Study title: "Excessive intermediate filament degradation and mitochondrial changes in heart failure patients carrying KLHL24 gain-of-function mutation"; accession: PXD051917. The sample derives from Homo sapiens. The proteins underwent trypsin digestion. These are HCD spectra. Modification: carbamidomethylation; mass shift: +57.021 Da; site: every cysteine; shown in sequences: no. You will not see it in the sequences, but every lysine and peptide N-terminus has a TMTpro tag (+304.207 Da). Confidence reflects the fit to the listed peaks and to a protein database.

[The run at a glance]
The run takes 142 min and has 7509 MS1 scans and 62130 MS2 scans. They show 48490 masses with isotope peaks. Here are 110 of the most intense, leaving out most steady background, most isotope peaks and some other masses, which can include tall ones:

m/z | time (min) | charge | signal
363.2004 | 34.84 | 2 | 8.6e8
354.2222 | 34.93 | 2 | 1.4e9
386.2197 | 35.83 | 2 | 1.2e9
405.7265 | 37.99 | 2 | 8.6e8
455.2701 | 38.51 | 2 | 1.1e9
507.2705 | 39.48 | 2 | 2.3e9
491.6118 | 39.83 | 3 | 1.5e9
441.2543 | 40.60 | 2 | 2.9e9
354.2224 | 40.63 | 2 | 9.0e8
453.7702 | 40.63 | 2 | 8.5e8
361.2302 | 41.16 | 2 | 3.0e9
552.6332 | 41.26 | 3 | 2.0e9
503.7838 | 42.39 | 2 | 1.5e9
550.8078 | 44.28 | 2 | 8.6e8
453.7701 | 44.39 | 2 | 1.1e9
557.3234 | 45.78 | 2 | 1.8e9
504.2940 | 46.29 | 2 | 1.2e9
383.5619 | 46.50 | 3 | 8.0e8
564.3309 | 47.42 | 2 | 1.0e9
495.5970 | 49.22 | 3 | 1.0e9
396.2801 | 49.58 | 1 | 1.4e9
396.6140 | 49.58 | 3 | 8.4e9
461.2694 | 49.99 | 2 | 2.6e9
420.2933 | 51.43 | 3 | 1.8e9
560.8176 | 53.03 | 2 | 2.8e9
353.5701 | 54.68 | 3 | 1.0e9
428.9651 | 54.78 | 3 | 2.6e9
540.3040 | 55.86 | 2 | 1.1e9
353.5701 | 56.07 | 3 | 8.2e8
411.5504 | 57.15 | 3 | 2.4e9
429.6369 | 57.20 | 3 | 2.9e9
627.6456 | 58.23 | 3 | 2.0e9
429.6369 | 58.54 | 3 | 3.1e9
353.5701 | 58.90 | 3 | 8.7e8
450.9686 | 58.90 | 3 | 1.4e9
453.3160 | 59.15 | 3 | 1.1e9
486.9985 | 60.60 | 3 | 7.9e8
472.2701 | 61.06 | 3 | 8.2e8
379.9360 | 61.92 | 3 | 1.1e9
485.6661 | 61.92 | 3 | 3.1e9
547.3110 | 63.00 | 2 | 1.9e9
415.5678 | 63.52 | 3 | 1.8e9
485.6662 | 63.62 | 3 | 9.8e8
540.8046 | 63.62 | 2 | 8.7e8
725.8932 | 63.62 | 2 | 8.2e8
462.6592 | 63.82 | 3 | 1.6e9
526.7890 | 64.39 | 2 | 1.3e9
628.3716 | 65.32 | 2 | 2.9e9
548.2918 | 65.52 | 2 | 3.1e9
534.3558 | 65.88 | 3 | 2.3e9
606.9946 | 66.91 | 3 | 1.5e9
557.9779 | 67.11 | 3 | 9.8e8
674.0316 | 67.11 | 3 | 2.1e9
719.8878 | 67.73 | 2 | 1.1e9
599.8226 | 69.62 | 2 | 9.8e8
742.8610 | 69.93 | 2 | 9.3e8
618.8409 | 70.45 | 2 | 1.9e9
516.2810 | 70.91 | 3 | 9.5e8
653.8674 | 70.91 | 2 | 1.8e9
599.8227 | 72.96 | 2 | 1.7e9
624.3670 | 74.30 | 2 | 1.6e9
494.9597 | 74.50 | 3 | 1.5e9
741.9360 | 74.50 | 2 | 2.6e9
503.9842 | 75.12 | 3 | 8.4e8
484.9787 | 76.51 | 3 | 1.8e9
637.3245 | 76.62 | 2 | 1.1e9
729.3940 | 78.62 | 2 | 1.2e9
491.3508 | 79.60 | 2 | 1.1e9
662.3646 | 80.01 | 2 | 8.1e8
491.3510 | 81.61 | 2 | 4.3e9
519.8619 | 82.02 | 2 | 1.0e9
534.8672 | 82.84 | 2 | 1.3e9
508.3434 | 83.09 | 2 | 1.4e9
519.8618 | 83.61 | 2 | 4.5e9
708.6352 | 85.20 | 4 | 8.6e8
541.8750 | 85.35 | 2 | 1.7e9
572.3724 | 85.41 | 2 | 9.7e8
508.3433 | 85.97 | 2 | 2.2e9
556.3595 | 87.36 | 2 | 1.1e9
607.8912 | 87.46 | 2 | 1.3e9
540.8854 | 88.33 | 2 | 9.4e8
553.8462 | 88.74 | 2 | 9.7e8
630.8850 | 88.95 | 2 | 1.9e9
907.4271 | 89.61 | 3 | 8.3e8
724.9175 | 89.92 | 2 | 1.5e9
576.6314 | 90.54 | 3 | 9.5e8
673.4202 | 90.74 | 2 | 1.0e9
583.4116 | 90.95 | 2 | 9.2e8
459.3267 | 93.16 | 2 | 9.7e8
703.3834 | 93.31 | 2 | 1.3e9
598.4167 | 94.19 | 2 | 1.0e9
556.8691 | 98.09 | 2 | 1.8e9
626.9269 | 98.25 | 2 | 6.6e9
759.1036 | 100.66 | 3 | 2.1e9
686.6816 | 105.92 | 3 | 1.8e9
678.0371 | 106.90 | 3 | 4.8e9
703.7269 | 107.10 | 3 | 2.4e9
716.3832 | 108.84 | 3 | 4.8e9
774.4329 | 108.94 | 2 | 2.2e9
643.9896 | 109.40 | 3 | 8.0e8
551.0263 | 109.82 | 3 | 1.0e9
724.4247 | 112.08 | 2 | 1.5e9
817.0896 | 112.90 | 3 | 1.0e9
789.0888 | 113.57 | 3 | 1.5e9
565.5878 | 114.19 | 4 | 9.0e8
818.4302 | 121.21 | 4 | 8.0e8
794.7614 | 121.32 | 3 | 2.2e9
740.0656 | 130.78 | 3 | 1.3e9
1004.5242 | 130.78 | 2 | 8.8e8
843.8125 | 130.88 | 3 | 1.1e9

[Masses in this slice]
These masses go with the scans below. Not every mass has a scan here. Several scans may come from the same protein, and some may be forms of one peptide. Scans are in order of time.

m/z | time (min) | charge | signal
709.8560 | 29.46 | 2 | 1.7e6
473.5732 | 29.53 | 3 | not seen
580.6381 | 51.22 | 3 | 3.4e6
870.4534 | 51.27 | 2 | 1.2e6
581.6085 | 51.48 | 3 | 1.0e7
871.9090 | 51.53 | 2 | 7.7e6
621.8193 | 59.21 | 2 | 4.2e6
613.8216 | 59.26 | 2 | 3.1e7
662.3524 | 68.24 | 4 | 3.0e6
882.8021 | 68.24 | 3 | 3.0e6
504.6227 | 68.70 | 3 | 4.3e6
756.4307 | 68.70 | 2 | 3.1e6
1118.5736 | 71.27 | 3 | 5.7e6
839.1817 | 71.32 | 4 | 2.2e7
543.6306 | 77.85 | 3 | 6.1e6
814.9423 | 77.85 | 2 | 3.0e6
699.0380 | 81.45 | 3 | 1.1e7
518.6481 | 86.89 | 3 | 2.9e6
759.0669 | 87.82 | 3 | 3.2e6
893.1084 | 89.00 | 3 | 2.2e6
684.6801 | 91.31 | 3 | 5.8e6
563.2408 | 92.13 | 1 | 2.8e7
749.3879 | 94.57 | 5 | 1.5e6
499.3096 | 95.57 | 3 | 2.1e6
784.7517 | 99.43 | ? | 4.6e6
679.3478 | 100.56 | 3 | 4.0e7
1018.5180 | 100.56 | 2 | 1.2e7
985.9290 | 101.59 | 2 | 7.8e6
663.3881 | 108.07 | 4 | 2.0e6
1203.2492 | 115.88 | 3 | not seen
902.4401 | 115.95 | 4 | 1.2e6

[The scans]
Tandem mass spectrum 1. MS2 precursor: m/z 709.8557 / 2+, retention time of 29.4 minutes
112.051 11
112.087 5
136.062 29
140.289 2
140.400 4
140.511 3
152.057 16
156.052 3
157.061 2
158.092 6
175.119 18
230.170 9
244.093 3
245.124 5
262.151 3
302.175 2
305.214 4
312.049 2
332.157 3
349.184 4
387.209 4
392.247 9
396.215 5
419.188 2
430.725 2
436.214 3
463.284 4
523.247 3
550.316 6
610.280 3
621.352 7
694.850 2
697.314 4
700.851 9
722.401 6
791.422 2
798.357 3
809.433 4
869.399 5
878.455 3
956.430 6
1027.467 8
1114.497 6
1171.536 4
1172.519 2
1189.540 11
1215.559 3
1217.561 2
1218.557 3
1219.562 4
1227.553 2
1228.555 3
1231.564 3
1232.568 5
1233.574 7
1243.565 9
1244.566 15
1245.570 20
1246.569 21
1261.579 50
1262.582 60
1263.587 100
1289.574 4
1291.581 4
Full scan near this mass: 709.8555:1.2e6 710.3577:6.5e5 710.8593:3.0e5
Ions assigned: y(1) +R = 175.119; y(2) +S = 262.151; y(3) +S = 349.184; y(4) +S = 436.214; y(5) +S = 523.247; y(6) +S = 610.280; y(7) +S = 697.314; y(8) +T = 798.357; y(9) +A = 869.399; y(10) +S = 956.430; y(11) +A = 1027.467; b(1) +S = 392.247; b(2) +A = 463.284; b(3) +S = 550.316; b(4) +A = 621.352; b(5) +T = 722.401; b(6) +S = 809.433; y(1)-NH3 = 158.092; y(2)-NH3 = 245.124; y(3)-NH3 = 332.157; y(4)-NH3 = 419.188; b(6)-H2O = 791.422; b(7)-H2O = 878.455; prec-H2O²⁺ = 700.851; R-NH3 immonium = 112.087; intact tag = 305.214
Possible identities:
1. SASATSSSSSSR, very high
Protein: Cyclin-dependent kinase 13 (CDK13, Q14004)

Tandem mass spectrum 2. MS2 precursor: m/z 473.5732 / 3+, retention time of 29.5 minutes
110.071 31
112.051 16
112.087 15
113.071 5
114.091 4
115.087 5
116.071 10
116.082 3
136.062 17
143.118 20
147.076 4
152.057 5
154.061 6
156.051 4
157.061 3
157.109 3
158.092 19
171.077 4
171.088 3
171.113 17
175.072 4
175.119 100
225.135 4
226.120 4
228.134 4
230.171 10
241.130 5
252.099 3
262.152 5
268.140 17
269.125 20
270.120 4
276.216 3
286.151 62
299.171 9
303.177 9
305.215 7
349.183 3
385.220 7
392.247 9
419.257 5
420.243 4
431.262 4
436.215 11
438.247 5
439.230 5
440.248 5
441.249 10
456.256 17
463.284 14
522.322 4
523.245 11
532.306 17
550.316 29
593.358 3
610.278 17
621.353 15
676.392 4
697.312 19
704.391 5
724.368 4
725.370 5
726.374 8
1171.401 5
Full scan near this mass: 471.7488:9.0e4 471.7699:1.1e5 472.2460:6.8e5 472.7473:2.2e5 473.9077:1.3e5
The same neutral mass as scan 1, in a different charge state and at about the same time. The peaks in common include that scan's b(4), y(1), y(2), y(3), y(4), y(5), y(6) and y(7).
Ions assigned: y(1) +R = 175.119; y(2) +S = 262.152; y(3) +S = 349.183; y(4) +S = 436.215; y(5) +S = 523.245; y(6) +S = 610.278; y(7) +S = 697.312; b(1) +S = 392.247; b(2) +A = 463.284; b(3) +S = 550.316; b(4) +A = 621.353; y(1)-H2O = 157.109; y(1)-NH3 = 158.092; b(3)-H2O = 532.306; b(5)-H2O = 704.391; a(3) = 522.322; a(4) = 593.358; R-NH3 immonium = 112.087; intact tag = 305.215
Possible identities:
1. SASATSSSSSSR, very high
Protein: Cyclin-dependent kinase 13 (CDK13, Q14004)

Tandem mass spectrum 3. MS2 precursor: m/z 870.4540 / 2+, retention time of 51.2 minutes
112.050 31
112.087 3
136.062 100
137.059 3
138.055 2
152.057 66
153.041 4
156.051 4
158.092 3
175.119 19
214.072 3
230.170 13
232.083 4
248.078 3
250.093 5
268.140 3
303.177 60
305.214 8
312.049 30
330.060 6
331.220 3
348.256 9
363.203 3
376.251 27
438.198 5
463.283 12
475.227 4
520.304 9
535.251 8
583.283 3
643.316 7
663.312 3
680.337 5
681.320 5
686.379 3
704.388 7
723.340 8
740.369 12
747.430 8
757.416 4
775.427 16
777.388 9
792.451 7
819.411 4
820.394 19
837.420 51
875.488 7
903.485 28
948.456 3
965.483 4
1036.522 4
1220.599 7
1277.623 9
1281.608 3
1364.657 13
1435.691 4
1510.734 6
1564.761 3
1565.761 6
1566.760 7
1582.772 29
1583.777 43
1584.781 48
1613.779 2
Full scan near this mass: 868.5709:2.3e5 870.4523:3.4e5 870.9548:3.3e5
Ions assigned: y(1) +R = 175.119; y(3) +GA = 303.177; y(5) +GD = 475.227; y(7) +PA = 643.316; y(8) +P = 740.369; y(9) +P = 837.420; y(10) +Q = 965.483; y(11) +A = 1036.522; y(13) +PS = 1220.599; y(14) +G = 1277.623; y(15) +S = 1364.657; b(1) +A = 376.251; b(2) +S = 463.283; b(3) +G = 520.304; b(5) +PS = 704.388; b(6) +A = 775.427; b(7) +Q = 903.485; y(1)-NH3 = 158.092; y(8)-NH3 = 723.340; y(9)-H2O = 819.411; y(9)-NH3 = 820.394; y(10)-NH3 = 948.456; b(5)-H2O = 686.379; b(6)-H2O = 757.416; a(1) = 348.256; a(6) = 747.430; a(7) = 875.488; int. PPPA = 363.203; int. PPAGD = 438.198; int. PPPAGD = 535.251; R-NH3 immonium = 112.087; intact tag = 305.214
Possible identities:
1. ASGPSAQPPPAGDGAR, very high
Protein: Inactive phospholipid phosphatase 7 (PLPP7, Q8NBV4)

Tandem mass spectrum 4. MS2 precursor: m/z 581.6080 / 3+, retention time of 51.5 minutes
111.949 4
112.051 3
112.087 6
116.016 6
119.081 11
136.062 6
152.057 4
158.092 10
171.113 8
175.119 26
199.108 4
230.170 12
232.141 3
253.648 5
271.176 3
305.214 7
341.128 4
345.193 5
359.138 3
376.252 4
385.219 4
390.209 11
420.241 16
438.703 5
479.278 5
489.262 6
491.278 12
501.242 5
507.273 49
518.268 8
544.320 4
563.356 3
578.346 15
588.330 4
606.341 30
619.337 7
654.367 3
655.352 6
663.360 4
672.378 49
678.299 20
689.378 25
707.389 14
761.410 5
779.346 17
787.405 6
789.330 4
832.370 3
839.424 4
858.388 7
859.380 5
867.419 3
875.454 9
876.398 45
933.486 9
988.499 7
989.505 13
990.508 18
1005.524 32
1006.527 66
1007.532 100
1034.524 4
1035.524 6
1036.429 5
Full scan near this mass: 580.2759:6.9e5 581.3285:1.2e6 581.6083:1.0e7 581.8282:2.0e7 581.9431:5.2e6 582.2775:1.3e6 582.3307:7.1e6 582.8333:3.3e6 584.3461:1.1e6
Ions assigned: y(1) +R = 175.119; y(2) +G = 232.141; y(4) +GT = 390.209; y(5) +Q = 518.268; y(6) +C = 678.299; y(7) +T = 779.346; y(8) +P = 876.398; y(8)²⁺ = 438.703; y(9) +C = 1036.429; b(1) +D = 420.241; b(2) +S = 507.273; b(3) +V = 606.341; b(4) +T = 707.389; b(5) +C = 867.419; y(1)-NH3 = 158.092; y(5)-NH3 = 501.242; y(8)-H2O = 858.388; y(8)-NH3 = 859.380; b(2)-H2O = 489.262; b(3)-H2O = 588.330; b(4)-H2O = 689.378; a(2) = 479.278; a(3) = 578.346; a(5) = 839.424; int. PT-CO = 171.113; int. PT = 199.108; int. TCP-H2O = 341.128; int. TCP = 359.138; R-NH3 immonium = 112.087; intact tag = 305.214
Possible identities:
1. DSVTCPTCQGTGR, very high
Protein: Transmembrane protein 106B (TMEM106B, Q9NUM4)

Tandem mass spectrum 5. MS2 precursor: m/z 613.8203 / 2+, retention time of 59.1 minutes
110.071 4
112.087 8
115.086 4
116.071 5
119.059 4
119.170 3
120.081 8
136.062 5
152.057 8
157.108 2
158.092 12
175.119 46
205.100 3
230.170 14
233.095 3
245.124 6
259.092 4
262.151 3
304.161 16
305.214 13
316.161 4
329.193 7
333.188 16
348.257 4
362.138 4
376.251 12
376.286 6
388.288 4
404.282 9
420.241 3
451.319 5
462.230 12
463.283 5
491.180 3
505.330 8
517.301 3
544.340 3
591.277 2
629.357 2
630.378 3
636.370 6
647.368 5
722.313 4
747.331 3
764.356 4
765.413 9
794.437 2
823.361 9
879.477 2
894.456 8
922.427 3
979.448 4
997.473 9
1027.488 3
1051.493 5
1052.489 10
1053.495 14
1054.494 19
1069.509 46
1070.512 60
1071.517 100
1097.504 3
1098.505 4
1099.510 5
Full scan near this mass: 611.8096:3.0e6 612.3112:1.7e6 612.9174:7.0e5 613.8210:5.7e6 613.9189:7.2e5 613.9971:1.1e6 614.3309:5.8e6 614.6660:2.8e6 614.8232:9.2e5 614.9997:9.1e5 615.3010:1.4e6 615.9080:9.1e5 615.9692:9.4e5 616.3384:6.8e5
Ions assigned: y(1) +R = 175.119; y(2) +S = 262.151; y(3) +A = 333.188; y(4) +E = 462.230; y(5) +E = 591.277; y(6) +M = 722.313; y(7) +T = 823.361; b(1) +V = 404.282; b(2) +T = 505.330; b(3) +M = 636.370; b(4) +E = 765.413; b(5) +E = 894.456; y(1)-H2O = 157.108; y(1)-NH3 = 158.092; y(2)-NH3 = 245.124; y(3)-NH3 = 316.161; a(1) = 376.286; int. TME = 362.138; int. TMEE = 491.180; R-NH3 immonium = 112.087; intact tag = 305.214
Possible identities:
1. VTMEEASR, very high
Protein: Choline-phosphate cytidylyltransferase A (PCYT1A, P49585)

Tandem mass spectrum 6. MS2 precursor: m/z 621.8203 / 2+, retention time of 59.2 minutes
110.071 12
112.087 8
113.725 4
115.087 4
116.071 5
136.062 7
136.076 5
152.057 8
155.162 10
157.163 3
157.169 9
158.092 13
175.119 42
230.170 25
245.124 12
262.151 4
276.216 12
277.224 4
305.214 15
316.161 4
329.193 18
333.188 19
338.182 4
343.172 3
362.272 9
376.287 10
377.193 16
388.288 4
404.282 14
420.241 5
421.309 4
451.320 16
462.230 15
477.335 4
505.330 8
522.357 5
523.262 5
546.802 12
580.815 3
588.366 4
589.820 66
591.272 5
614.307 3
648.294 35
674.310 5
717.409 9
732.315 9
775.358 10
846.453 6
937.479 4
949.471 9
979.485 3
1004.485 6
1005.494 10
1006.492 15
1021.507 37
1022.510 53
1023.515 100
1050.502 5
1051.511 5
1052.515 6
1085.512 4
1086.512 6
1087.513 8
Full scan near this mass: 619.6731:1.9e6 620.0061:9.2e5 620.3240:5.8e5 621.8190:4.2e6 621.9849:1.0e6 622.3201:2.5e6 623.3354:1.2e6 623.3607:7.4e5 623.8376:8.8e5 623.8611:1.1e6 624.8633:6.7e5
Compared with scan 5, the neutral mass is about 16.00 Da heavier. Recurring here: that scan's b(1), b(2), y(1), y(2), y(3), y(4) and y(5).
Ions assigned: y(1) +R = 175.119; y(2) +S = 262.151; y(3) +A = 333.188; y(4) +E = 462.230; y(5) +E = 591.272; b(1) +V = 404.282; b(2) +T = 505.330; y(1)-NH3 = 158.092; y(2)-NH3 = 245.124; y(3)-NH3 = 316.161; y(6)-CH4SO = 674.310; y(7)-CH4SO = 775.358; b(3)-CH4SO = 588.366; b(4)-CH4SO = 717.409; b(5)-CH4SO = 846.453; b(7)-H2O = 1050.502; a(1) = 376.287; a(2) = 477.335; prec-CH4SO²⁺ = 589.820; R-NH3 immonium = 112.087; intact tag = 305.214; b(7)-H2O M+1 = 1051.511; b(7)-H2O M+2 = 1052.515
Possible identities:
1. VTM[+15.9949]EEASR, very high
Protein: Choline-phosphate cytidylyltransferase A (PCYT1A, P49585)

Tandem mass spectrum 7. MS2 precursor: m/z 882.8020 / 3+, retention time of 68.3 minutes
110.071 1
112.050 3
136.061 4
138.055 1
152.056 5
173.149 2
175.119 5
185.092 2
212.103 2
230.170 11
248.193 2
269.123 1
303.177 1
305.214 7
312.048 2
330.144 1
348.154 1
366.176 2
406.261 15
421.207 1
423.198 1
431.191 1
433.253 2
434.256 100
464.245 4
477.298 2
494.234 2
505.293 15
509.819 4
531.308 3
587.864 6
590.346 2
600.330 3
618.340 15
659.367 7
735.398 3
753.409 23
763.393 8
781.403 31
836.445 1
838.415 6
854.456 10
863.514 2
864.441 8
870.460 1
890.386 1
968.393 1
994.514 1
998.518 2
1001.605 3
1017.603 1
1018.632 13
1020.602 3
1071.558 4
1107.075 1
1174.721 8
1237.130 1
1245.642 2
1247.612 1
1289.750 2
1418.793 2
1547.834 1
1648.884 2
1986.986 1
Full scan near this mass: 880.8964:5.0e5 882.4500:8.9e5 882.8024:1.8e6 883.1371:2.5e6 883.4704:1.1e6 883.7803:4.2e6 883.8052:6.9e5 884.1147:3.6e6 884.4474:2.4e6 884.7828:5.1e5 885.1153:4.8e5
Ions assigned: y(1) +R = 175.119; y(2) +Q = 303.177; y(6) = 1018.632; y(6)²⁺ = 509.819; y(8) +GV = 1174.721; y(8)²⁺ = 587.864; y(9) +D = 1289.750; y(10) +E = 1418.793; y(11) +E = 1547.834; y(12) +T = 1648.884; y(16)²⁺ = 994.514; y(18)²⁺ +PG = 1071.558; y(19)²⁺ +A = 1107.075; b(1) +E = 434.256; b(2) +A = 505.293; b(4) +PG = 659.367; b(6) +PN = 870.460; b(8) +GA = 998.518; y(6)-NH3 = 1001.605; a(1) = 406.261; a(2) = 477.298; int. PS = 185.092; int. PN = 212.103; int. GPN = 269.123; int. PGPN = 366.176; int. PGPNG = 423.198; int. PGPNGA = 494.234; intact tag = 305.214
Possible identities:
1. EAPGPNGATEEDGVPSKVQR, very high
Protein: Choline-phosphate cytidylyltransferase A (PCYT1A, P49585)

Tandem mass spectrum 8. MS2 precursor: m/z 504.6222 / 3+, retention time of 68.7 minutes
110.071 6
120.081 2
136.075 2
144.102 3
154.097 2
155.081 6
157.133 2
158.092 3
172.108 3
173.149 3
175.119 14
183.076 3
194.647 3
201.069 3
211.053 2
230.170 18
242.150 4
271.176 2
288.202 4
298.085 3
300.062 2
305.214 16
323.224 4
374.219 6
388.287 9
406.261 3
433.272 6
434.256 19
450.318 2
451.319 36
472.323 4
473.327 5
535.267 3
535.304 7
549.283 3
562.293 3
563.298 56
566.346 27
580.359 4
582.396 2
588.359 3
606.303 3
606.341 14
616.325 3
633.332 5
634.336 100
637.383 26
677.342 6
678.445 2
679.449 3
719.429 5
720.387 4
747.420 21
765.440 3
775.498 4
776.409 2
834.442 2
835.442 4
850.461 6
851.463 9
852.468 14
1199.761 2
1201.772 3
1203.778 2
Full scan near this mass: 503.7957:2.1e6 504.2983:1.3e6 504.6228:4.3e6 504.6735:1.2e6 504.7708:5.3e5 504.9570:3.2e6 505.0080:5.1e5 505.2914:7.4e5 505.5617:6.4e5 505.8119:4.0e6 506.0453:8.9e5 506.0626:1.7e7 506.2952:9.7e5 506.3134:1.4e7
Ions assigned: y(1) +K = 451.319; y(2) +D = 566.346; y(3) +A = 637.383; y(4) +Q = 765.440; b(1) +E = 434.256; b(2) +E = 563.298; b(3) +A = 634.336; b(4) +L = 747.420; y(4)-H2O²⁺ = 374.219; b(3)-H2O = 616.325; a(1) = 406.261; a(2) = 535.304; a(3) = 606.341; a(4) = 719.429; int. LQ = 242.150; intact tag = 305.214
Possible identities:
1. EEALQADK, very high
Protein: E3 ubiquitin-protein ligase UBR4 (UBR4, Q5T4S7)

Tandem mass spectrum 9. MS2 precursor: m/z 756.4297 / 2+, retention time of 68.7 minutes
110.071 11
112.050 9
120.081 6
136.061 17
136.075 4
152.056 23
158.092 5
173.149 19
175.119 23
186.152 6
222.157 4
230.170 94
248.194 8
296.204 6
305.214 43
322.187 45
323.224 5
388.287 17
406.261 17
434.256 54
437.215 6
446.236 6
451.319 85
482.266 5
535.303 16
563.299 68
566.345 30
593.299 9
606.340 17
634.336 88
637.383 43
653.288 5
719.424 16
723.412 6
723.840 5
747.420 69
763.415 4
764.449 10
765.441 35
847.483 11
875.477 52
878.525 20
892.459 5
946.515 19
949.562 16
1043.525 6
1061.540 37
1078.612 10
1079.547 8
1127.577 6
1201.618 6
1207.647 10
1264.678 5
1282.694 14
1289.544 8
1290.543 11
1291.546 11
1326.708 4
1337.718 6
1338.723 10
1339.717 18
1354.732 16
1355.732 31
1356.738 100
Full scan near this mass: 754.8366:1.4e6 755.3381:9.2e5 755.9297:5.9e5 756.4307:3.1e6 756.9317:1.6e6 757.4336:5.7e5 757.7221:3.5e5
The same neutral mass as scan 8, in a different charge state and at about the same time. Shared peaks include scan 8's b(1), b(2), b(3), b(4), y(1), y(2), y(3) and y(4).
Ions assigned: y(1) +K = 451.319; y(2) +D = 566.345; y(3) +A = 637.383; y(4) +Q = 765.441; y(5) +L = 878.525; y(6) +A = 949.562; y(7) +E = 1078.612; b(1) +E = 434.256; b(2) +E = 563.299; b(3) +A = 634.336; b(4) +L = 747.420; b(5) +Q = 875.477; b(6) +A = 946.515; b(7) +D = 1061.540; b(7)-H2O = 1043.525; a(1) = 406.261; a(2) = 535.303; a(3) = 606.340; a(4) = 719.424; a(5) = 847.483; intact tag = 305.214
Possible identities:
1. EEALQADK, very high
Protein: E3 ubiquitin-protein ligase UBR4 (UBR4, Q5T4S7)

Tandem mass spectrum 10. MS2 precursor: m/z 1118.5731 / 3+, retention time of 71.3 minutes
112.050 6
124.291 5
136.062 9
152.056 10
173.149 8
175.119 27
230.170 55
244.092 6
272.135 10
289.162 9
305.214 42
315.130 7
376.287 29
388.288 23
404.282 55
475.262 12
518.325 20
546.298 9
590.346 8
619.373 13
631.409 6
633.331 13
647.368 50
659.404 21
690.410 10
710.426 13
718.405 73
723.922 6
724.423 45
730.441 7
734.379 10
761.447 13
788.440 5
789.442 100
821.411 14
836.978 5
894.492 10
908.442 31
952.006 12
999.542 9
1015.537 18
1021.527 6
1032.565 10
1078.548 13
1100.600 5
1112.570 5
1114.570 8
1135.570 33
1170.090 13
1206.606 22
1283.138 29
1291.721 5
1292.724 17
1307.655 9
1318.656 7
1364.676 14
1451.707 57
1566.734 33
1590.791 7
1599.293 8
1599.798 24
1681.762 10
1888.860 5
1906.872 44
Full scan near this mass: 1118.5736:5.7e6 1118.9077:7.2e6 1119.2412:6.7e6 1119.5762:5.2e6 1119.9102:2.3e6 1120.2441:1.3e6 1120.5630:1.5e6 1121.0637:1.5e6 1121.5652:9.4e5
Ions assigned: y(1) +R = 175.119; y(2) +N = 289.162; y(4) +SV = 475.262; y(5) +A = 546.298; y(6) +S = 633.331; y(7) +T = 734.379; y(8) +S = 821.411; y(9) +S = 908.442; y(10) +I = 1021.527; y(11) +G = 1078.548; y(12) +G = 1135.570; y(13) +A = 1206.606; y(14) +T = 1307.655; y(15) +G = 1364.676; y(16) +S = 1451.707; y(17) +D = 1566.734; y(18) +D = 1681.762; y(20) +PQ = 1906.872; y(21)²⁺ +K = 1170.090; y(23)²⁺ +PE = 1283.138; y(24)²⁺ +A = 1318.656; b(1) +V = 404.282; b(2) +N = 518.325; b(3) +E = 647.368; b(4) +A = 718.405; b(5) +A = 789.442; b(7) +PE = 1015.537; b(8)²⁺ +K = 724.423; b(10)²⁺ +PQ = 836.978; b(11)²⁺ +D = 894.492; b(12)²⁺ +D = 952.006; y(2)-NH3 = 272.135; y(20)-H2O = 1888.860; a(1) = 376.287; a(3) = 619.373; a(4) = 690.410; a(5) = 761.447; prec-H2O³⁺ = 1112.570; int. NE = 244.092; int. NEA = 315.130; int. PEK = 659.404; int. APEK = 730.441; int. PEKPQD = 999.542; intact tag = 305.214
Possible identities:
1. VNEAAPEKPQDDSGTAGGISSTSASVNR, very high
Protein: E3 ubiquitin-protein ligase UBR4 (UBR4, Q5T4S7)

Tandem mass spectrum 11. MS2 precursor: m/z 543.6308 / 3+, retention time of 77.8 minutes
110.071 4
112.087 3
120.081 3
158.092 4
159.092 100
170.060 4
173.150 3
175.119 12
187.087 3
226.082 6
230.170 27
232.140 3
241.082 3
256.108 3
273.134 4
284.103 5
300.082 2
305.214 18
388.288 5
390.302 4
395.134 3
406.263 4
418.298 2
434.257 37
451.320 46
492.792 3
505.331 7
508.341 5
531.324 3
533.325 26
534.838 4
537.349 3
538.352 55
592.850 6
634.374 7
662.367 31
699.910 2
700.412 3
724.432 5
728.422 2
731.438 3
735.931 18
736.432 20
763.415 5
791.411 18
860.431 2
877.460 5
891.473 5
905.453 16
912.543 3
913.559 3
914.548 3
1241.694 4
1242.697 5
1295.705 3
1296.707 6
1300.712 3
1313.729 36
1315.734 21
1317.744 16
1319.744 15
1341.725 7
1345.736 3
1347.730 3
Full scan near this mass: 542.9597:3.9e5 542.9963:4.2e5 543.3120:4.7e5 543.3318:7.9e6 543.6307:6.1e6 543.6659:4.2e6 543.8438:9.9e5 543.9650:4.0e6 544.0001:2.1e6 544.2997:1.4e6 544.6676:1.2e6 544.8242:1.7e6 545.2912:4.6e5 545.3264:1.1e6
Ions assigned: y(1) +K = 451.320; y(2) +S = 538.352; y(3) +W = 724.432; b(1) +E = 434.257; b(2) +V = 533.325; b(3) +E = 662.367; b(4) +E = 791.411; b(5) +N = 905.453; a(1) = 406.263; a(2) = 505.331; a(3) = 634.374; a(4) = 763.415; a(5) = 877.460; W immonium = 159.092; intact tag = 305.214
Possible identities:
1. EVEENWSK, very high
Protein: E3 ubiquitin-protein ligase UBR4 (UBR4, Q5T4S7)

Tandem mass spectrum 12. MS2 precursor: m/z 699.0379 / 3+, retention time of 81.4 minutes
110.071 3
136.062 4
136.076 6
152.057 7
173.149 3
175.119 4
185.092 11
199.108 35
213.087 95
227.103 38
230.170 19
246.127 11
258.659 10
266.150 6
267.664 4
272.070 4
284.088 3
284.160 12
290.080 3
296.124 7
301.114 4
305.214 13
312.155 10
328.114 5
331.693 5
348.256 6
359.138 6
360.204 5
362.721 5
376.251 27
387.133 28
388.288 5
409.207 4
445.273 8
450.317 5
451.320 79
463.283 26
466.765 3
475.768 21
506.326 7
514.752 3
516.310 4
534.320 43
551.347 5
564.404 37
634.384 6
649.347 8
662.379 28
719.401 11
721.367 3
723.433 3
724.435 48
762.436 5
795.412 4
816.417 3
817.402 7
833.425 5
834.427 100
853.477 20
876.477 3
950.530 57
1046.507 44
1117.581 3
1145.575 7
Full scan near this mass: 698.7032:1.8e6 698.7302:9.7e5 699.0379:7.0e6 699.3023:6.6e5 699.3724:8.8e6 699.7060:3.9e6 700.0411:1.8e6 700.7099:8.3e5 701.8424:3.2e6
Ions assigned: y(1) +K = 451.320; y(2) +L = 564.404; y(3) +C = 724.435; y(3)²⁺ = 362.721; y(4) +E = 853.477; y(5) +P = 950.530; y(5)²⁺ = 475.768; b(1) +A = 376.251; b(2) +S = 463.283; b(3) +A = 534.320; b(4) +Q = 662.379; b(5) +G = 719.401; b(6) +D = 834.427; b(8) +PD = 1046.507; b(9) +V = 1145.575; y(5)-H2O²⁺ = 466.765; b(2)-H2O = 445.273; b(3)-H2O = 516.310; b(6)-H2O = 816.417; b(6)-NH3 = 817.402; a(1) = 348.256; a(3) = 506.326; a(4) = 634.384; a(9) = 1117.581; int. DP-CO = 185.092; int. PE-CO = 199.108; int. DP = 213.087; int. PE = 227.103; int. EC-H2O = 272.070; int. EC = 290.080; int. QGD = 301.114; int. PDV = 312.155; int. DPD = 328.114; int. PEC = 387.133; int. PDVP = 409.207; intact tag = 305.214
Possible identities:
1. ASAQGDPDVPECLK, very high
Protein: E3 ubiquitin-protein ligase UBR4 (UBR4, Q5T4S7)

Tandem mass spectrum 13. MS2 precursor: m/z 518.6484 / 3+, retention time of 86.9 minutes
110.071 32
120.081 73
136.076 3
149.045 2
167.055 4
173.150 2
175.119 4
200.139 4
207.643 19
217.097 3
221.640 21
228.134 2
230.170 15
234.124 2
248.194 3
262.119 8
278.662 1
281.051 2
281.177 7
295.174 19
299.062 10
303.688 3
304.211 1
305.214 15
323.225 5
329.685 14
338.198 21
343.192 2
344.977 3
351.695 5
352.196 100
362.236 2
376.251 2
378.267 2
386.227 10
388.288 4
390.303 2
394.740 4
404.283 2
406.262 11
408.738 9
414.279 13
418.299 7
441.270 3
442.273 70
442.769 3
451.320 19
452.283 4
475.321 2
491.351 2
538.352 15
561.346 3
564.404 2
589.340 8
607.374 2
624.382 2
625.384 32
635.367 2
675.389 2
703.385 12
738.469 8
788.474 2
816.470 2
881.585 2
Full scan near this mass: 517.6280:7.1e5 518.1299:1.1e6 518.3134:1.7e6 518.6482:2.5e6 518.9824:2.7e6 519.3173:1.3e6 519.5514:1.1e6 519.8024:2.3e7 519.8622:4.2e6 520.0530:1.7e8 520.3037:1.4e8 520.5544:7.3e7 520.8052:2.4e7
Ions assigned: y(1) +K = 451.320; y(2) +S = 538.352; y(3) +S = 625.384; y(4) +L = 738.469; b(1) +H = 442.273; b(1)²⁺ = 221.640; b(2) +F = 589.340; b(2)²⁺ = 295.174; b(3) +N = 703.385; b(3)²⁺ = 352.196; b(4) +L = 816.470; b(4)²⁺ = 408.738; y(3)-H2O = 607.374; b(3)-H2O²⁺ = 343.192; a(1) = 414.279; a(2) = 561.346; a(3) = 675.389; a(4) = 788.474; int. NL-CO = 200.139; int. NL = 228.134; int. FN-CO = 234.124; int. FN = 262.119; H immonium = 110.071; F immonium = 120.081; intact tag = 305.214
Possible identities:
1. HFNLLSSK, very high
Protein: Protein HTATIP2 (HTATIP2, Q9BUP3)

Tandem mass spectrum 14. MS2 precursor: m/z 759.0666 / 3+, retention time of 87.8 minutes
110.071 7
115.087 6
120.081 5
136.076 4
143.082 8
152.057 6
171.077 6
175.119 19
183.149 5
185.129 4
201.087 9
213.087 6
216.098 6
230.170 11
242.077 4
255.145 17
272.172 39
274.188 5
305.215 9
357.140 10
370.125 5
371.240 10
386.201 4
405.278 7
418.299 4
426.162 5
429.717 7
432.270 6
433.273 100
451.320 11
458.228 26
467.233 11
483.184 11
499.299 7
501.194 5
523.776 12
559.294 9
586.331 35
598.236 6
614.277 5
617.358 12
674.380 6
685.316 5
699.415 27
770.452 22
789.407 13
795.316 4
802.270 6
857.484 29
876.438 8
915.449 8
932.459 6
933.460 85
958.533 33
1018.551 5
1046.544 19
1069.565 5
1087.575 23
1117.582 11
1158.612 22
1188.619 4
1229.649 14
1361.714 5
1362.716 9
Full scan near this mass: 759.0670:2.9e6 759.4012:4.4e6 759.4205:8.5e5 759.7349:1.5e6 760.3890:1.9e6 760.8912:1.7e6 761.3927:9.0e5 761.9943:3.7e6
Ions assigned: y(1) +R = 175.119; y(2) +P = 272.172; y(3) +V = 371.240; y(4) +Q = 499.299; y(5) +S = 586.331; y(6) +I = 699.415; y(7) +A = 770.452; y(8) +S = 857.484; y(9) +T = 958.533; y(10) +E = 1087.575; y(11) +A = 1158.612; y(12) +A = 1229.649; b(1) +Q = 433.273; b(3) +PS = 617.358; b(4) +G = 674.380; b(5) +D = 789.407; b(6) +S = 876.438; b(7) +G = 933.460; b(8) +L = 1046.544; b(9) +A = 1117.582; b(10) +A = 1188.619; y(2)-NH3 = 255.145; y(10)-H2O = 1069.565; b(7)-H2O = 915.449; a(1) = 405.278; a(8) = 1018.551; int. AA-CO = 115.087; int. AA = 143.082; int. LA = 185.129; int. AE = 201.087; int. SQ = 216.098; int. PSGD = 357.140; int. PSGDSG = 501.194; intact tag = 305.215
Possible identities:
1. QPSGDSGLAAETSAISQVPR, very high
Protein: Isoform 2 of B-cell CLL/lymphoma 7 protein family member A (BCL7A, Q4VC05-2)

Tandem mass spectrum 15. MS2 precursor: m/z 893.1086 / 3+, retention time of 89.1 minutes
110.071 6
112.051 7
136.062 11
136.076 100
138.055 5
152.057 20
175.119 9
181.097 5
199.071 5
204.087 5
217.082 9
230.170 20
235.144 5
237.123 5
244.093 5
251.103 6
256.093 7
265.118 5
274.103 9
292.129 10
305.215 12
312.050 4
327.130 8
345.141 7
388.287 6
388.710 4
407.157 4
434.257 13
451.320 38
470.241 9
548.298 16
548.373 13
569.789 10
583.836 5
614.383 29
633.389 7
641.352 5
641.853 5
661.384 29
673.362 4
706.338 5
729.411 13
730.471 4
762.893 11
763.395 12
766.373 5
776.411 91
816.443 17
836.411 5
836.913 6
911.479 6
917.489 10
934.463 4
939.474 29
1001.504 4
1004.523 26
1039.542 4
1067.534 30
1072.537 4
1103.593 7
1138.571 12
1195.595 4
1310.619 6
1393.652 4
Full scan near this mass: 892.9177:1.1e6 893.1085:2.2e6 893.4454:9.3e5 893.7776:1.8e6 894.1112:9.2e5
Ions assigned: y(1) +K = 451.320; y(2) +Y = 614.383; y(3) +D = 729.411; y(4) +S = 816.443; y(5) +T = 917.489; y(6) +S = 1004.523; y(7) +V = 1103.593; b(1) +E = 434.257; b(3) +GG = 548.298; b(4) +I = 661.384; b(5) +D = 776.411; b(6) +Y = 939.474; b(7) +Q = 1067.534; b(8) +A = 1138.571; b(9) +G = 1195.595; b(10) +D = 1310.619; b(11)-H2O = 1393.652; a(4) = 633.389; a(6) = 911.479; a(7) = 1039.542; int. DT-H2O = 199.071; int. DT = 217.082; int. TY-CO = 237.123; int. AGD = 244.093; int. GDT-H2O = 256.093; int. TY = 265.118; int. GDT = 274.103; int. YQ = 292.129; int. AGDT = 345.141; int. DYQ = 407.157; Y immonium = 136.076; intact tag = 305.215
Possible identities:
1. EGGIDYQAGDTYVSTSDYK, very high
Protein: Cyclin-dependent kinase 13 (CDK13, Q14004)

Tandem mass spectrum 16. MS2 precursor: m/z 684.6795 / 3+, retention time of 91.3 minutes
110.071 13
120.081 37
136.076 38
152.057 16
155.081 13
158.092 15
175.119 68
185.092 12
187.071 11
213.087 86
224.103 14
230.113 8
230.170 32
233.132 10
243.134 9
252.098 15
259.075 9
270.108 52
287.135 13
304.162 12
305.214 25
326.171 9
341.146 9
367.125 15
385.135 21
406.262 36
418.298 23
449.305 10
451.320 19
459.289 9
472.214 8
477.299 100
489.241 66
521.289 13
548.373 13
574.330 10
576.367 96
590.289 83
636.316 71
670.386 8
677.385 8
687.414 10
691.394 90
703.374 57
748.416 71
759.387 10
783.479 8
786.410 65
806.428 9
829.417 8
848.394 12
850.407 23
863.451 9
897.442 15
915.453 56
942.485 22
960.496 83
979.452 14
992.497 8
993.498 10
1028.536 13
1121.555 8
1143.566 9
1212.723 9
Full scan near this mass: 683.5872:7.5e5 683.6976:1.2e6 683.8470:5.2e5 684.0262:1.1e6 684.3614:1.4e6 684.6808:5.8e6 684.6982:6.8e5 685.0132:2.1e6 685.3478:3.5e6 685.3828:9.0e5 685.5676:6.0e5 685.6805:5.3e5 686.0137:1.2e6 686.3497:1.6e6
Ions assigned: y(1) +R = 175.119; y(2) +E = 304.162; y(4) +GQ = 489.241; y(5) +T = 590.289; y(6) +L = 703.374; y(7) +M[+15.9949] = 850.407; y(8) +E = 979.452; b(1) +T = 406.262; b(2) +A = 477.299; b(3) +V = 576.367; b(4) +D = 691.394; b(5) +G = 748.416; b(7) +PD = 960.496; y(1)-NH3 = 158.092; y(2)-NH3 = 287.135; y(4)-NH3 = 472.214; y(7)-CH4SO = 786.410; y(8)-CH4SO = 915.453; y(9)-CH4SO = 1028.536; y(10)-CH4SO = 1143.566; b(2)-H2O = 459.289; b(7)-H2O = 942.485; a(2) = 449.305; a(3) = 548.373; int. GP = 155.081; int. PD-CO = 185.092; int. PD = 213.087; int. LE = 243.134; int. DGP = 270.108; int. PDL = 326.171; int. DGPD = 385.135; intact tag = 305.214
Possible identities:
1. TAVDGPDLEM[+15.9949]LTGQER, very high
Protein: Peptidyl-prolyl cis-trans isomerase FKBP8 (FKBP8, Q14318)

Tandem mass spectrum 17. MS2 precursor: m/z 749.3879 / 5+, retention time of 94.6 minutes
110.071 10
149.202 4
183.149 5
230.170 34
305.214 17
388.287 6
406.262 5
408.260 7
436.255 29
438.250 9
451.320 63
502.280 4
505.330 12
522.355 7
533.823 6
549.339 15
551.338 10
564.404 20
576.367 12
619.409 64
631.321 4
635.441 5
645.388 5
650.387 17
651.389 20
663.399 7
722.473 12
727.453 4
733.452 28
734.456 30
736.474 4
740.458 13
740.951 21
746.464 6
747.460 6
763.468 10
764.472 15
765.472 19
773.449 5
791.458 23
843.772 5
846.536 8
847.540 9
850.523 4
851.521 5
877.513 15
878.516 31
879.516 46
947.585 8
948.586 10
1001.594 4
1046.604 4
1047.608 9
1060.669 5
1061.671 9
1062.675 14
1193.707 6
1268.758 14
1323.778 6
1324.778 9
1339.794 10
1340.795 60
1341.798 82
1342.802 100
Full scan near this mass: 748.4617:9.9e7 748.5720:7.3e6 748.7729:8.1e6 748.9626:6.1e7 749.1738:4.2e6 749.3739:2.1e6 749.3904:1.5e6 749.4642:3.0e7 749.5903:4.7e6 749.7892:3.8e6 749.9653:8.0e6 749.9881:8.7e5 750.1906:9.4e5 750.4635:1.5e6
Ions assigned: y(1) +K = 451.320; y(2) +I = 564.404; y(3) +A = 635.441; y(4) +S = 722.473; b(1) +T = 406.262; b(2) +V = 505.330; b(3) +A = 576.367; b(4) +S = 663.399; b(5) +Q = 791.458; b(7) +PI = 1001.594; b(4)-H2O = 645.388; b(5)-H2O = 773.449; intact tag = 305.214
Possible identities:
1. TVASQPISTQTLVEGENDEQSSTDQASAIK, high
Protein: E3 ubiquitin-protein ligase UBR4 (UBR4, Q5T4S7)
Likely interfering peptide: MLTINPAK/2 at m/z 748.46, with y(2) = 522.355; b(2) = 549.339; y(3) = 619.409; b(3) = 650.387; y(4) = 733.452; b(4) = 763.468; y(5) = 846.536; b(5) = 877.513; y(6) = 947.585; y(7) = 1060.669

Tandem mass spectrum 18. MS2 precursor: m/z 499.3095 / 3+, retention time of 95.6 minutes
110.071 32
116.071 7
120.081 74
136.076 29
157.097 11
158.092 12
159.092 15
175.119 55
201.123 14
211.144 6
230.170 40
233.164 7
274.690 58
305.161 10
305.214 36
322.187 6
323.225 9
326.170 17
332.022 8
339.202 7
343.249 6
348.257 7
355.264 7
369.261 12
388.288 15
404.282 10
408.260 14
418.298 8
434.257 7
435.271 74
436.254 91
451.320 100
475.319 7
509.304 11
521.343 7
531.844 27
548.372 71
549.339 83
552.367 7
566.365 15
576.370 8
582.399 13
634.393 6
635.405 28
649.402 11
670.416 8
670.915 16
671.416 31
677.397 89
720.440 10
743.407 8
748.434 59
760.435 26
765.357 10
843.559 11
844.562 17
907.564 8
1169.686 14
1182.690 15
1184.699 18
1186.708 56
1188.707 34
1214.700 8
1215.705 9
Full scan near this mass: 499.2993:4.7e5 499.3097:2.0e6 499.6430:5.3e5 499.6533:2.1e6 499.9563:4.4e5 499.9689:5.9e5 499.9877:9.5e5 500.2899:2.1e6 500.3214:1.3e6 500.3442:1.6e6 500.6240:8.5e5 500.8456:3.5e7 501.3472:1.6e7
Ions assigned: y(1) +K = 451.320; y(2) +P = 548.372; y(2)²⁺ = 274.690; y(3) +S = 635.405; b(1) +M = 436.254; b(2) +L = 549.339; b(3) +Q = 677.397; b(4) +A = 748.434; a(1) = 408.260; a(2) = 521.343; a(3) = 649.402; a(4) = 720.440; intact tag = 305.214
Possible identities:
1. MLQAISPK, high
2. MLQALSPK, very low
Protein: Choline-phosphate cytidylyltransferase A (PCYT1A, P49585) (or a close relative)

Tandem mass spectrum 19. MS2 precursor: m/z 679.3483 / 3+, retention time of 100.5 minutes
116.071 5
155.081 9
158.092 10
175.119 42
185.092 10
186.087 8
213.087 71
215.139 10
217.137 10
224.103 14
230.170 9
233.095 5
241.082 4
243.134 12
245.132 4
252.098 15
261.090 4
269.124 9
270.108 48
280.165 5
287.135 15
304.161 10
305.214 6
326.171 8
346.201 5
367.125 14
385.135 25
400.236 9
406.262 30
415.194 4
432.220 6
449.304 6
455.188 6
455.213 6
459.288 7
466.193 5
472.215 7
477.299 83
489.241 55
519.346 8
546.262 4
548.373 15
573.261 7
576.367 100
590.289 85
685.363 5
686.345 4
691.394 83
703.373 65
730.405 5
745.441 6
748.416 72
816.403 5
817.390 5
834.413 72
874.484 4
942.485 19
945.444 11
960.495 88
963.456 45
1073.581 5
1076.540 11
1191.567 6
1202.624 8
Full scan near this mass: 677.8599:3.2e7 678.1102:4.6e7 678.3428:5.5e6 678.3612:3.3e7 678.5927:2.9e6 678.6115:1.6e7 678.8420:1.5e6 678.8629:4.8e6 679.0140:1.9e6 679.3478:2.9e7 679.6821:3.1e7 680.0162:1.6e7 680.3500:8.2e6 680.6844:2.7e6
Relative to scan 16, the neutral mass is about 15.99 Da lighter. Shared peaks include that scan's b(4), b(5), b(7), y(1), y(2), y(4), y(5) and y(6). Shifted by that mass: scan 16's y(7) to 834.413, y(8) to 963.456.
Ions assigned: y(1) +R = 175.119; y(2) +E = 304.161; y(3) +Q = 432.220; y(4) +G = 489.241; y(5) +T = 590.289; y(6) +L = 703.373; y(7) +M = 834.413; y(8) +E = 963.456; y(9) +L = 1076.540; y(10) +D = 1191.567; b(1) +T = 406.262; b(2) +A = 477.299; b(3) +V = 576.367; b(4) +D = 691.394; b(5) +G = 748.416; b(7) +PD = 960.495; b(8) +L = 1073.581; b(9) +E = 1202.624; y(1)-NH3 = 158.092; y(2)-NH3 = 287.135; y(3)-NH3 = 415.194; y(4)-NH3 = 472.215; y(5)-NH3 = 573.261; y(6)-H2O = 685.363; y(6)-NH3 = 686.345; y(7)-H2O = 816.403; y(7)-NH3 = 817.390; y(8)-H2O = 945.444; b(2)-H2O = 459.288; b(5)-H2O = 730.405; b(7)-H2O = 942.485; a(2) = 449.304; a(3) = 548.373; int. GP = 155.081; int. PD-CO = 185.092; int. GQ = 186.087; int. PD = 213.087; int. LT = 215.139; int. ML-CO = 217.137; int. EM-CO = 233.095; int. LE = 243.134; int. ML = 245.132; int. EM = 261.090; int. DGP = 270.108; int. PDL = 326.171; int. DGPD = 385.135; int. PDLE = 455.213; intact tag = 305.214
Possible identities:
1. TAVDGPDLEMLTGQER, very high
Protein: Peptidyl-prolyl cis-trans isomerase FKBP8 (FKBP8, Q14318)

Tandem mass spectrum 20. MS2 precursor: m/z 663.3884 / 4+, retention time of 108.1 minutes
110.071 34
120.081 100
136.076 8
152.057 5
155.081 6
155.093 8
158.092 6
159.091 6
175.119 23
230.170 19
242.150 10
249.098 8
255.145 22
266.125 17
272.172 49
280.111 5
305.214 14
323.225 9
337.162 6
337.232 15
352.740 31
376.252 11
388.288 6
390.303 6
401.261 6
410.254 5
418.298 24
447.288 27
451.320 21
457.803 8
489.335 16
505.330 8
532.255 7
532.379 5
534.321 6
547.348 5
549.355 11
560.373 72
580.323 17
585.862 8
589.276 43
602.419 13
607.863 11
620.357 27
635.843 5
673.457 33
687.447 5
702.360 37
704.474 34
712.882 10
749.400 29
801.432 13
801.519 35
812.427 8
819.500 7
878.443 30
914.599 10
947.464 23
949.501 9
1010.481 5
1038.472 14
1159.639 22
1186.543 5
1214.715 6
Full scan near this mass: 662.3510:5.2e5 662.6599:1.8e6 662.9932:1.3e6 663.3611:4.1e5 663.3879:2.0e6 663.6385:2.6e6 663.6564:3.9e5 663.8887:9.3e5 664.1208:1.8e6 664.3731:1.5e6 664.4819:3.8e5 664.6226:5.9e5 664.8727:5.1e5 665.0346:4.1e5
Ions assigned: y(1) +R = 175.119; y(3) +PK = 704.474; y(3)²⁺ = 352.740; y(4) +D = 819.500; y(4)²⁺ = 410.254; y(7) +PQD = 1159.639; y(7)²⁺ = 580.323; y(9)²⁺ +HQ = 712.882; y(11)²⁺ +AQ = 812.427; b(1) +A = 376.252; b(2) +A = 447.288; b(3) +L = 560.373; b(4) +L = 673.457; b(5) +Q = 801.519; b(6) +L = 914.599; y(1)-NH3 = 158.092; y(3)-NH3 = 687.447; y(8)-NH3²⁺ = 635.843; a(3) = 532.379; int. AQH = 337.162; H immonium = 110.071; intact tag = 305.214
Possible identities:
1. AALLQLLAQHQPQDDPKR, very high
Protein: Cyclin-dependent kinase 13 (CDK13, Q14004)
Likely interfering peptide: ISDEECFVLGMEPR/3 at m/z 662.66, with y(2) = 272.172; b(2) = 505.330; y(4) = 532.255; y(5) = 589.276; b(3) = 620.357; y(6) = 702.360; b(4) = 749.400; y(7) = 801.432; b(5) = 878.443; b(6) = 1038.472

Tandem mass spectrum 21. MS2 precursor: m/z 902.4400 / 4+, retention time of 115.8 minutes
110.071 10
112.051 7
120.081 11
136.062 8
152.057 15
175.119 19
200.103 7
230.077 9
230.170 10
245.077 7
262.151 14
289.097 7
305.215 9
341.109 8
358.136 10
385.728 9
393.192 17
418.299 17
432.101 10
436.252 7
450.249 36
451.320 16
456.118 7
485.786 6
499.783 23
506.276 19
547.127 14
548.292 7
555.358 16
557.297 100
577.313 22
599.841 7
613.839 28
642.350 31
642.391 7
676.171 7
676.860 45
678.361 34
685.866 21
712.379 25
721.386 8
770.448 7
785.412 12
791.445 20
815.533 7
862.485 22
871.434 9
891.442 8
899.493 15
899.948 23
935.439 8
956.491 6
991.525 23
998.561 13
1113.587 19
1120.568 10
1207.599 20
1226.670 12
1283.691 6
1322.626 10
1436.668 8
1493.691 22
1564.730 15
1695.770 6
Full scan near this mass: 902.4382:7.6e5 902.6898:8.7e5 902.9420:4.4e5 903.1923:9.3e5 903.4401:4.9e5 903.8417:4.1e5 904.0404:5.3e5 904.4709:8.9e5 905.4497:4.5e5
Ions assigned: y(1) +R = 175.119; y(2) +S = 262.151; y(3) +M = 393.192; y(4) +L = 506.276; y(5) +A = 577.313; y(6) +T = 678.361; y(7) +L = 791.445; y(8) +A = 862.485; y(9) +E = 991.525; y(10) +E = 1120.568; y(11) +S = 1207.599; y(12) +D = 1322.626; y(13) +N = 1436.668; y(14) +G = 1493.691; y(15) +A = 1564.730; y(16) +M = 1695.770; b(1) +L = 418.299; b(2) +H = 555.358; b(3) +S = 642.391; b(4) +Q = 770.448; b(4)²⁺ = 385.728; b(5) +E = 899.493; b(5)²⁺ = 450.249; b(6) +V = 998.561; b(6)²⁺ = 499.783; b(7) +D = 1113.587; b(7)²⁺ = 557.297; b(8) +L = 1226.670; b(8)²⁺ = 613.839; b(9) +G = 1283.691; b(9)²⁺ = 642.350; b(10)²⁺ +S = 685.866; b(11)²⁺ +A = 721.386; b(12)²⁺ +Q = 785.412; b(14)²⁺ +GD = 871.434; b(15)²⁺ +G = 899.948; b(16)²⁺ +L = 956.491; b(7)-H2O²⁺ = 548.292; b(10)-H2O²⁺ = 676.860; b(11)-H2O²⁺ = 712.379; b(15)-NH3²⁺ = 891.442; int. AQ = 200.103; int. ND = 230.077; int. QGDG = 358.136; H immonium = 110.071; intact tag = 305.215
Possible identities:
1. LHSQEVDLGSAQGDGLMAGNDSEEALTALMSR, very high
Protein: Actin-related protein 8 (ACTR8, Q9H981)

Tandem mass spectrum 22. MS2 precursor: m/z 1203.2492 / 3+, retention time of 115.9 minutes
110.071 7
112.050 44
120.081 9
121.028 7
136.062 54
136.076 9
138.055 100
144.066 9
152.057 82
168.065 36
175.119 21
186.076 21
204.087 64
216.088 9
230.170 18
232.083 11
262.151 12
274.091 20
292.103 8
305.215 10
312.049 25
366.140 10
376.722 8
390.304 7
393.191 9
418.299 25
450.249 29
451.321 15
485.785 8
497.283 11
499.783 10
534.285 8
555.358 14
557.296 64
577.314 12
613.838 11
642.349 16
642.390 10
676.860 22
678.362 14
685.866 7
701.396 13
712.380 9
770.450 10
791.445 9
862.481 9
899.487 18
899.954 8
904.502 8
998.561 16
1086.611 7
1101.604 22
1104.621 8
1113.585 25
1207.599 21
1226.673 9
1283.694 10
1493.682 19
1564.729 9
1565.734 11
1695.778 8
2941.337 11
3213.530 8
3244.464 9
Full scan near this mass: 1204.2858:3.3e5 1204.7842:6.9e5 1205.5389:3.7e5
Ions assigned: y(1) +R = 175.119; y(2) +S = 262.151; y(3) +M = 393.191; y(5) +AL = 577.314; y(6) +T = 678.362; y(7) +L = 791.445; y(8) +A = 862.481; y(11) +SEE = 1207.599; y(14) +GND = 1493.682; y(15) +A = 1564.729; y(16) +M = 1695.778; b(1) +L = 418.299; b(2) +H = 555.358; b(3) +S = 642.390; b(4) +Q = 770.450; b(5) +E = 899.487; b(5)²⁺ = 450.249; b(6) +V = 998.561; b(6)²⁺ = 499.783; b(7) +D = 1113.585; b(7)²⁺ = 557.296; b(8) +L = 1226.673; b(8)²⁺ = 613.838; b(9) +G = 1283.694; b(9)²⁺ = 642.349; b(10)²⁺ +S = 685.866; b(15)²⁺ = 899.954; b(4)-H2O²⁺ = 376.722; b(10)-H2O²⁺ = 676.860; b(11)-H2O²⁺ = 712.380; a(1) = 390.304; H immonium = 110.071; intact tag = 305.215; y(15) M+1 = 1565.734
Possible identities:
1. LHSQEVDLGSAQGDGLMAGNDSEEALTALMSR picked at isotope +1, very high
Protein: Actin-related protein 8 (ACTR8, Q9H981)

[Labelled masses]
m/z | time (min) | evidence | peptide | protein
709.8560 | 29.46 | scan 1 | SASATSSSSSSR | CDK13
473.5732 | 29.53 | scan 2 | SASATSSSSSSR | CDK13
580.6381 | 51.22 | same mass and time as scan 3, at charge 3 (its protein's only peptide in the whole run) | ASGPSAQPPPAGDGAR | PLPP7 (rests on one peptide)
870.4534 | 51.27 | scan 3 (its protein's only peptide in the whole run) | ASGPSAQPPPAGDGAR | PLPP7 (rests on one peptide)
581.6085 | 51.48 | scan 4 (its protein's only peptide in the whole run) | DSVTCPTCQGTGR | TMEM106B (rests on one peptide)
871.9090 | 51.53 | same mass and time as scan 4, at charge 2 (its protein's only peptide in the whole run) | DSVTCPTCQGTGR | TMEM106B (rests on one peptide)
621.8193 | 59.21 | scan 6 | VTM[+15.9949]EEASR | PCYT1A
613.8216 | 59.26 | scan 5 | VTMEEASR | PCYT1A
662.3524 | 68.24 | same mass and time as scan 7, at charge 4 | EAPGPNGATEEDGVPSKVQR | PCYT1A
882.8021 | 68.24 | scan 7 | EAPGPNGATEEDGVPSKVQR | PCYT1A
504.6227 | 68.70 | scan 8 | EEALQADK | UBR4
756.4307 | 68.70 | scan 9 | EEALQADK | UBR4
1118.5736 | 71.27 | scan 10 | VNEAAPEKPQDDSGTAGGISSTSASVNR | UBR4
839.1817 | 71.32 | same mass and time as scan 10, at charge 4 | VNEAAPEKPQDDSGTAGGISSTSASVNR | UBR4
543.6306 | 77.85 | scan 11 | EVEENWSK | UBR4
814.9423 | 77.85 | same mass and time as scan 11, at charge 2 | EVEENWSK | UBR4
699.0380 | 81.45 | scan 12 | ASAQGDPDVPECLK | UBR4
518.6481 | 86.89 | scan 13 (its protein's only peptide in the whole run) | HFNLLSSK | HTATIP2 (rests on one peptide)
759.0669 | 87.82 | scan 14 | QPSGDSGLAAETSAISQVPR | BCL7A
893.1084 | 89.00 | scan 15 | EGGIDYQAGDTYVSTSDYK | CDK13
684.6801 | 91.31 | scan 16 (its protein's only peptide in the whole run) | TAVDGPDLEM[+15.9949]LTGQER | FKBP8 (rests on one peptide)
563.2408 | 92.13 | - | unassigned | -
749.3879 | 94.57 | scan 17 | TVASQPISTQTLVEGENDEQSSTDQASAIK | UBR4
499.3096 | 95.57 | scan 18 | MLQAISPK | PCYT1A (or a close relative)
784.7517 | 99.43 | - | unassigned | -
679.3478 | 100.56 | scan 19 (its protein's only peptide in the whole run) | TAVDGPDLEMLTGQER | FKBP8 (rests on one peptide)
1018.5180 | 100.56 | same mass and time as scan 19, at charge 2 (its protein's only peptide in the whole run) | TAVDGPDLEMLTGQER | FKBP8 (rests on one peptide)
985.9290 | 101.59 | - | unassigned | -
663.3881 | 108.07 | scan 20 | AALLQLLAQHQPQDDPKR | CDK13
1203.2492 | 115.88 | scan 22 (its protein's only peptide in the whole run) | LHSQEVDLGSAQGDGLMAGNDSEEALTALMSR picked at isotope +1 | ACTR8 (rests on one peptide)
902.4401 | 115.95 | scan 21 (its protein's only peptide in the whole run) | LHSQEVDLGSAQGDGLMAGNDSEEALTALMSR | ACTR8 (rests on one peptide)

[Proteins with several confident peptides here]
- Scans 1, 2, 15 and 20: 3 peptides of Cyclin-dependent kinase 13 (CDK13, Q14004). These scans cover residues 260-271 and 1300-1336 of its 1512 residues.
- Scans 5, 6, 7 and 18: 3 peptides of Choline-phosphate cytidylyltransferase A (PCYT1A, P49585). These scans cover residues 17-36, 62-69 and 310-317 of its 367 residues. 1 of the peptides could also come from a close relative.
- Scans 8, 9, 10, 11, 12 and 17: 5 peptides of E3 ubiquitin-protein ligase UBR4 (UBR4, Q5T4S7). These scans cover residues 205-234, 768-781, 913-920, 2392-2399 and 3767-3794 of its 5183 residues.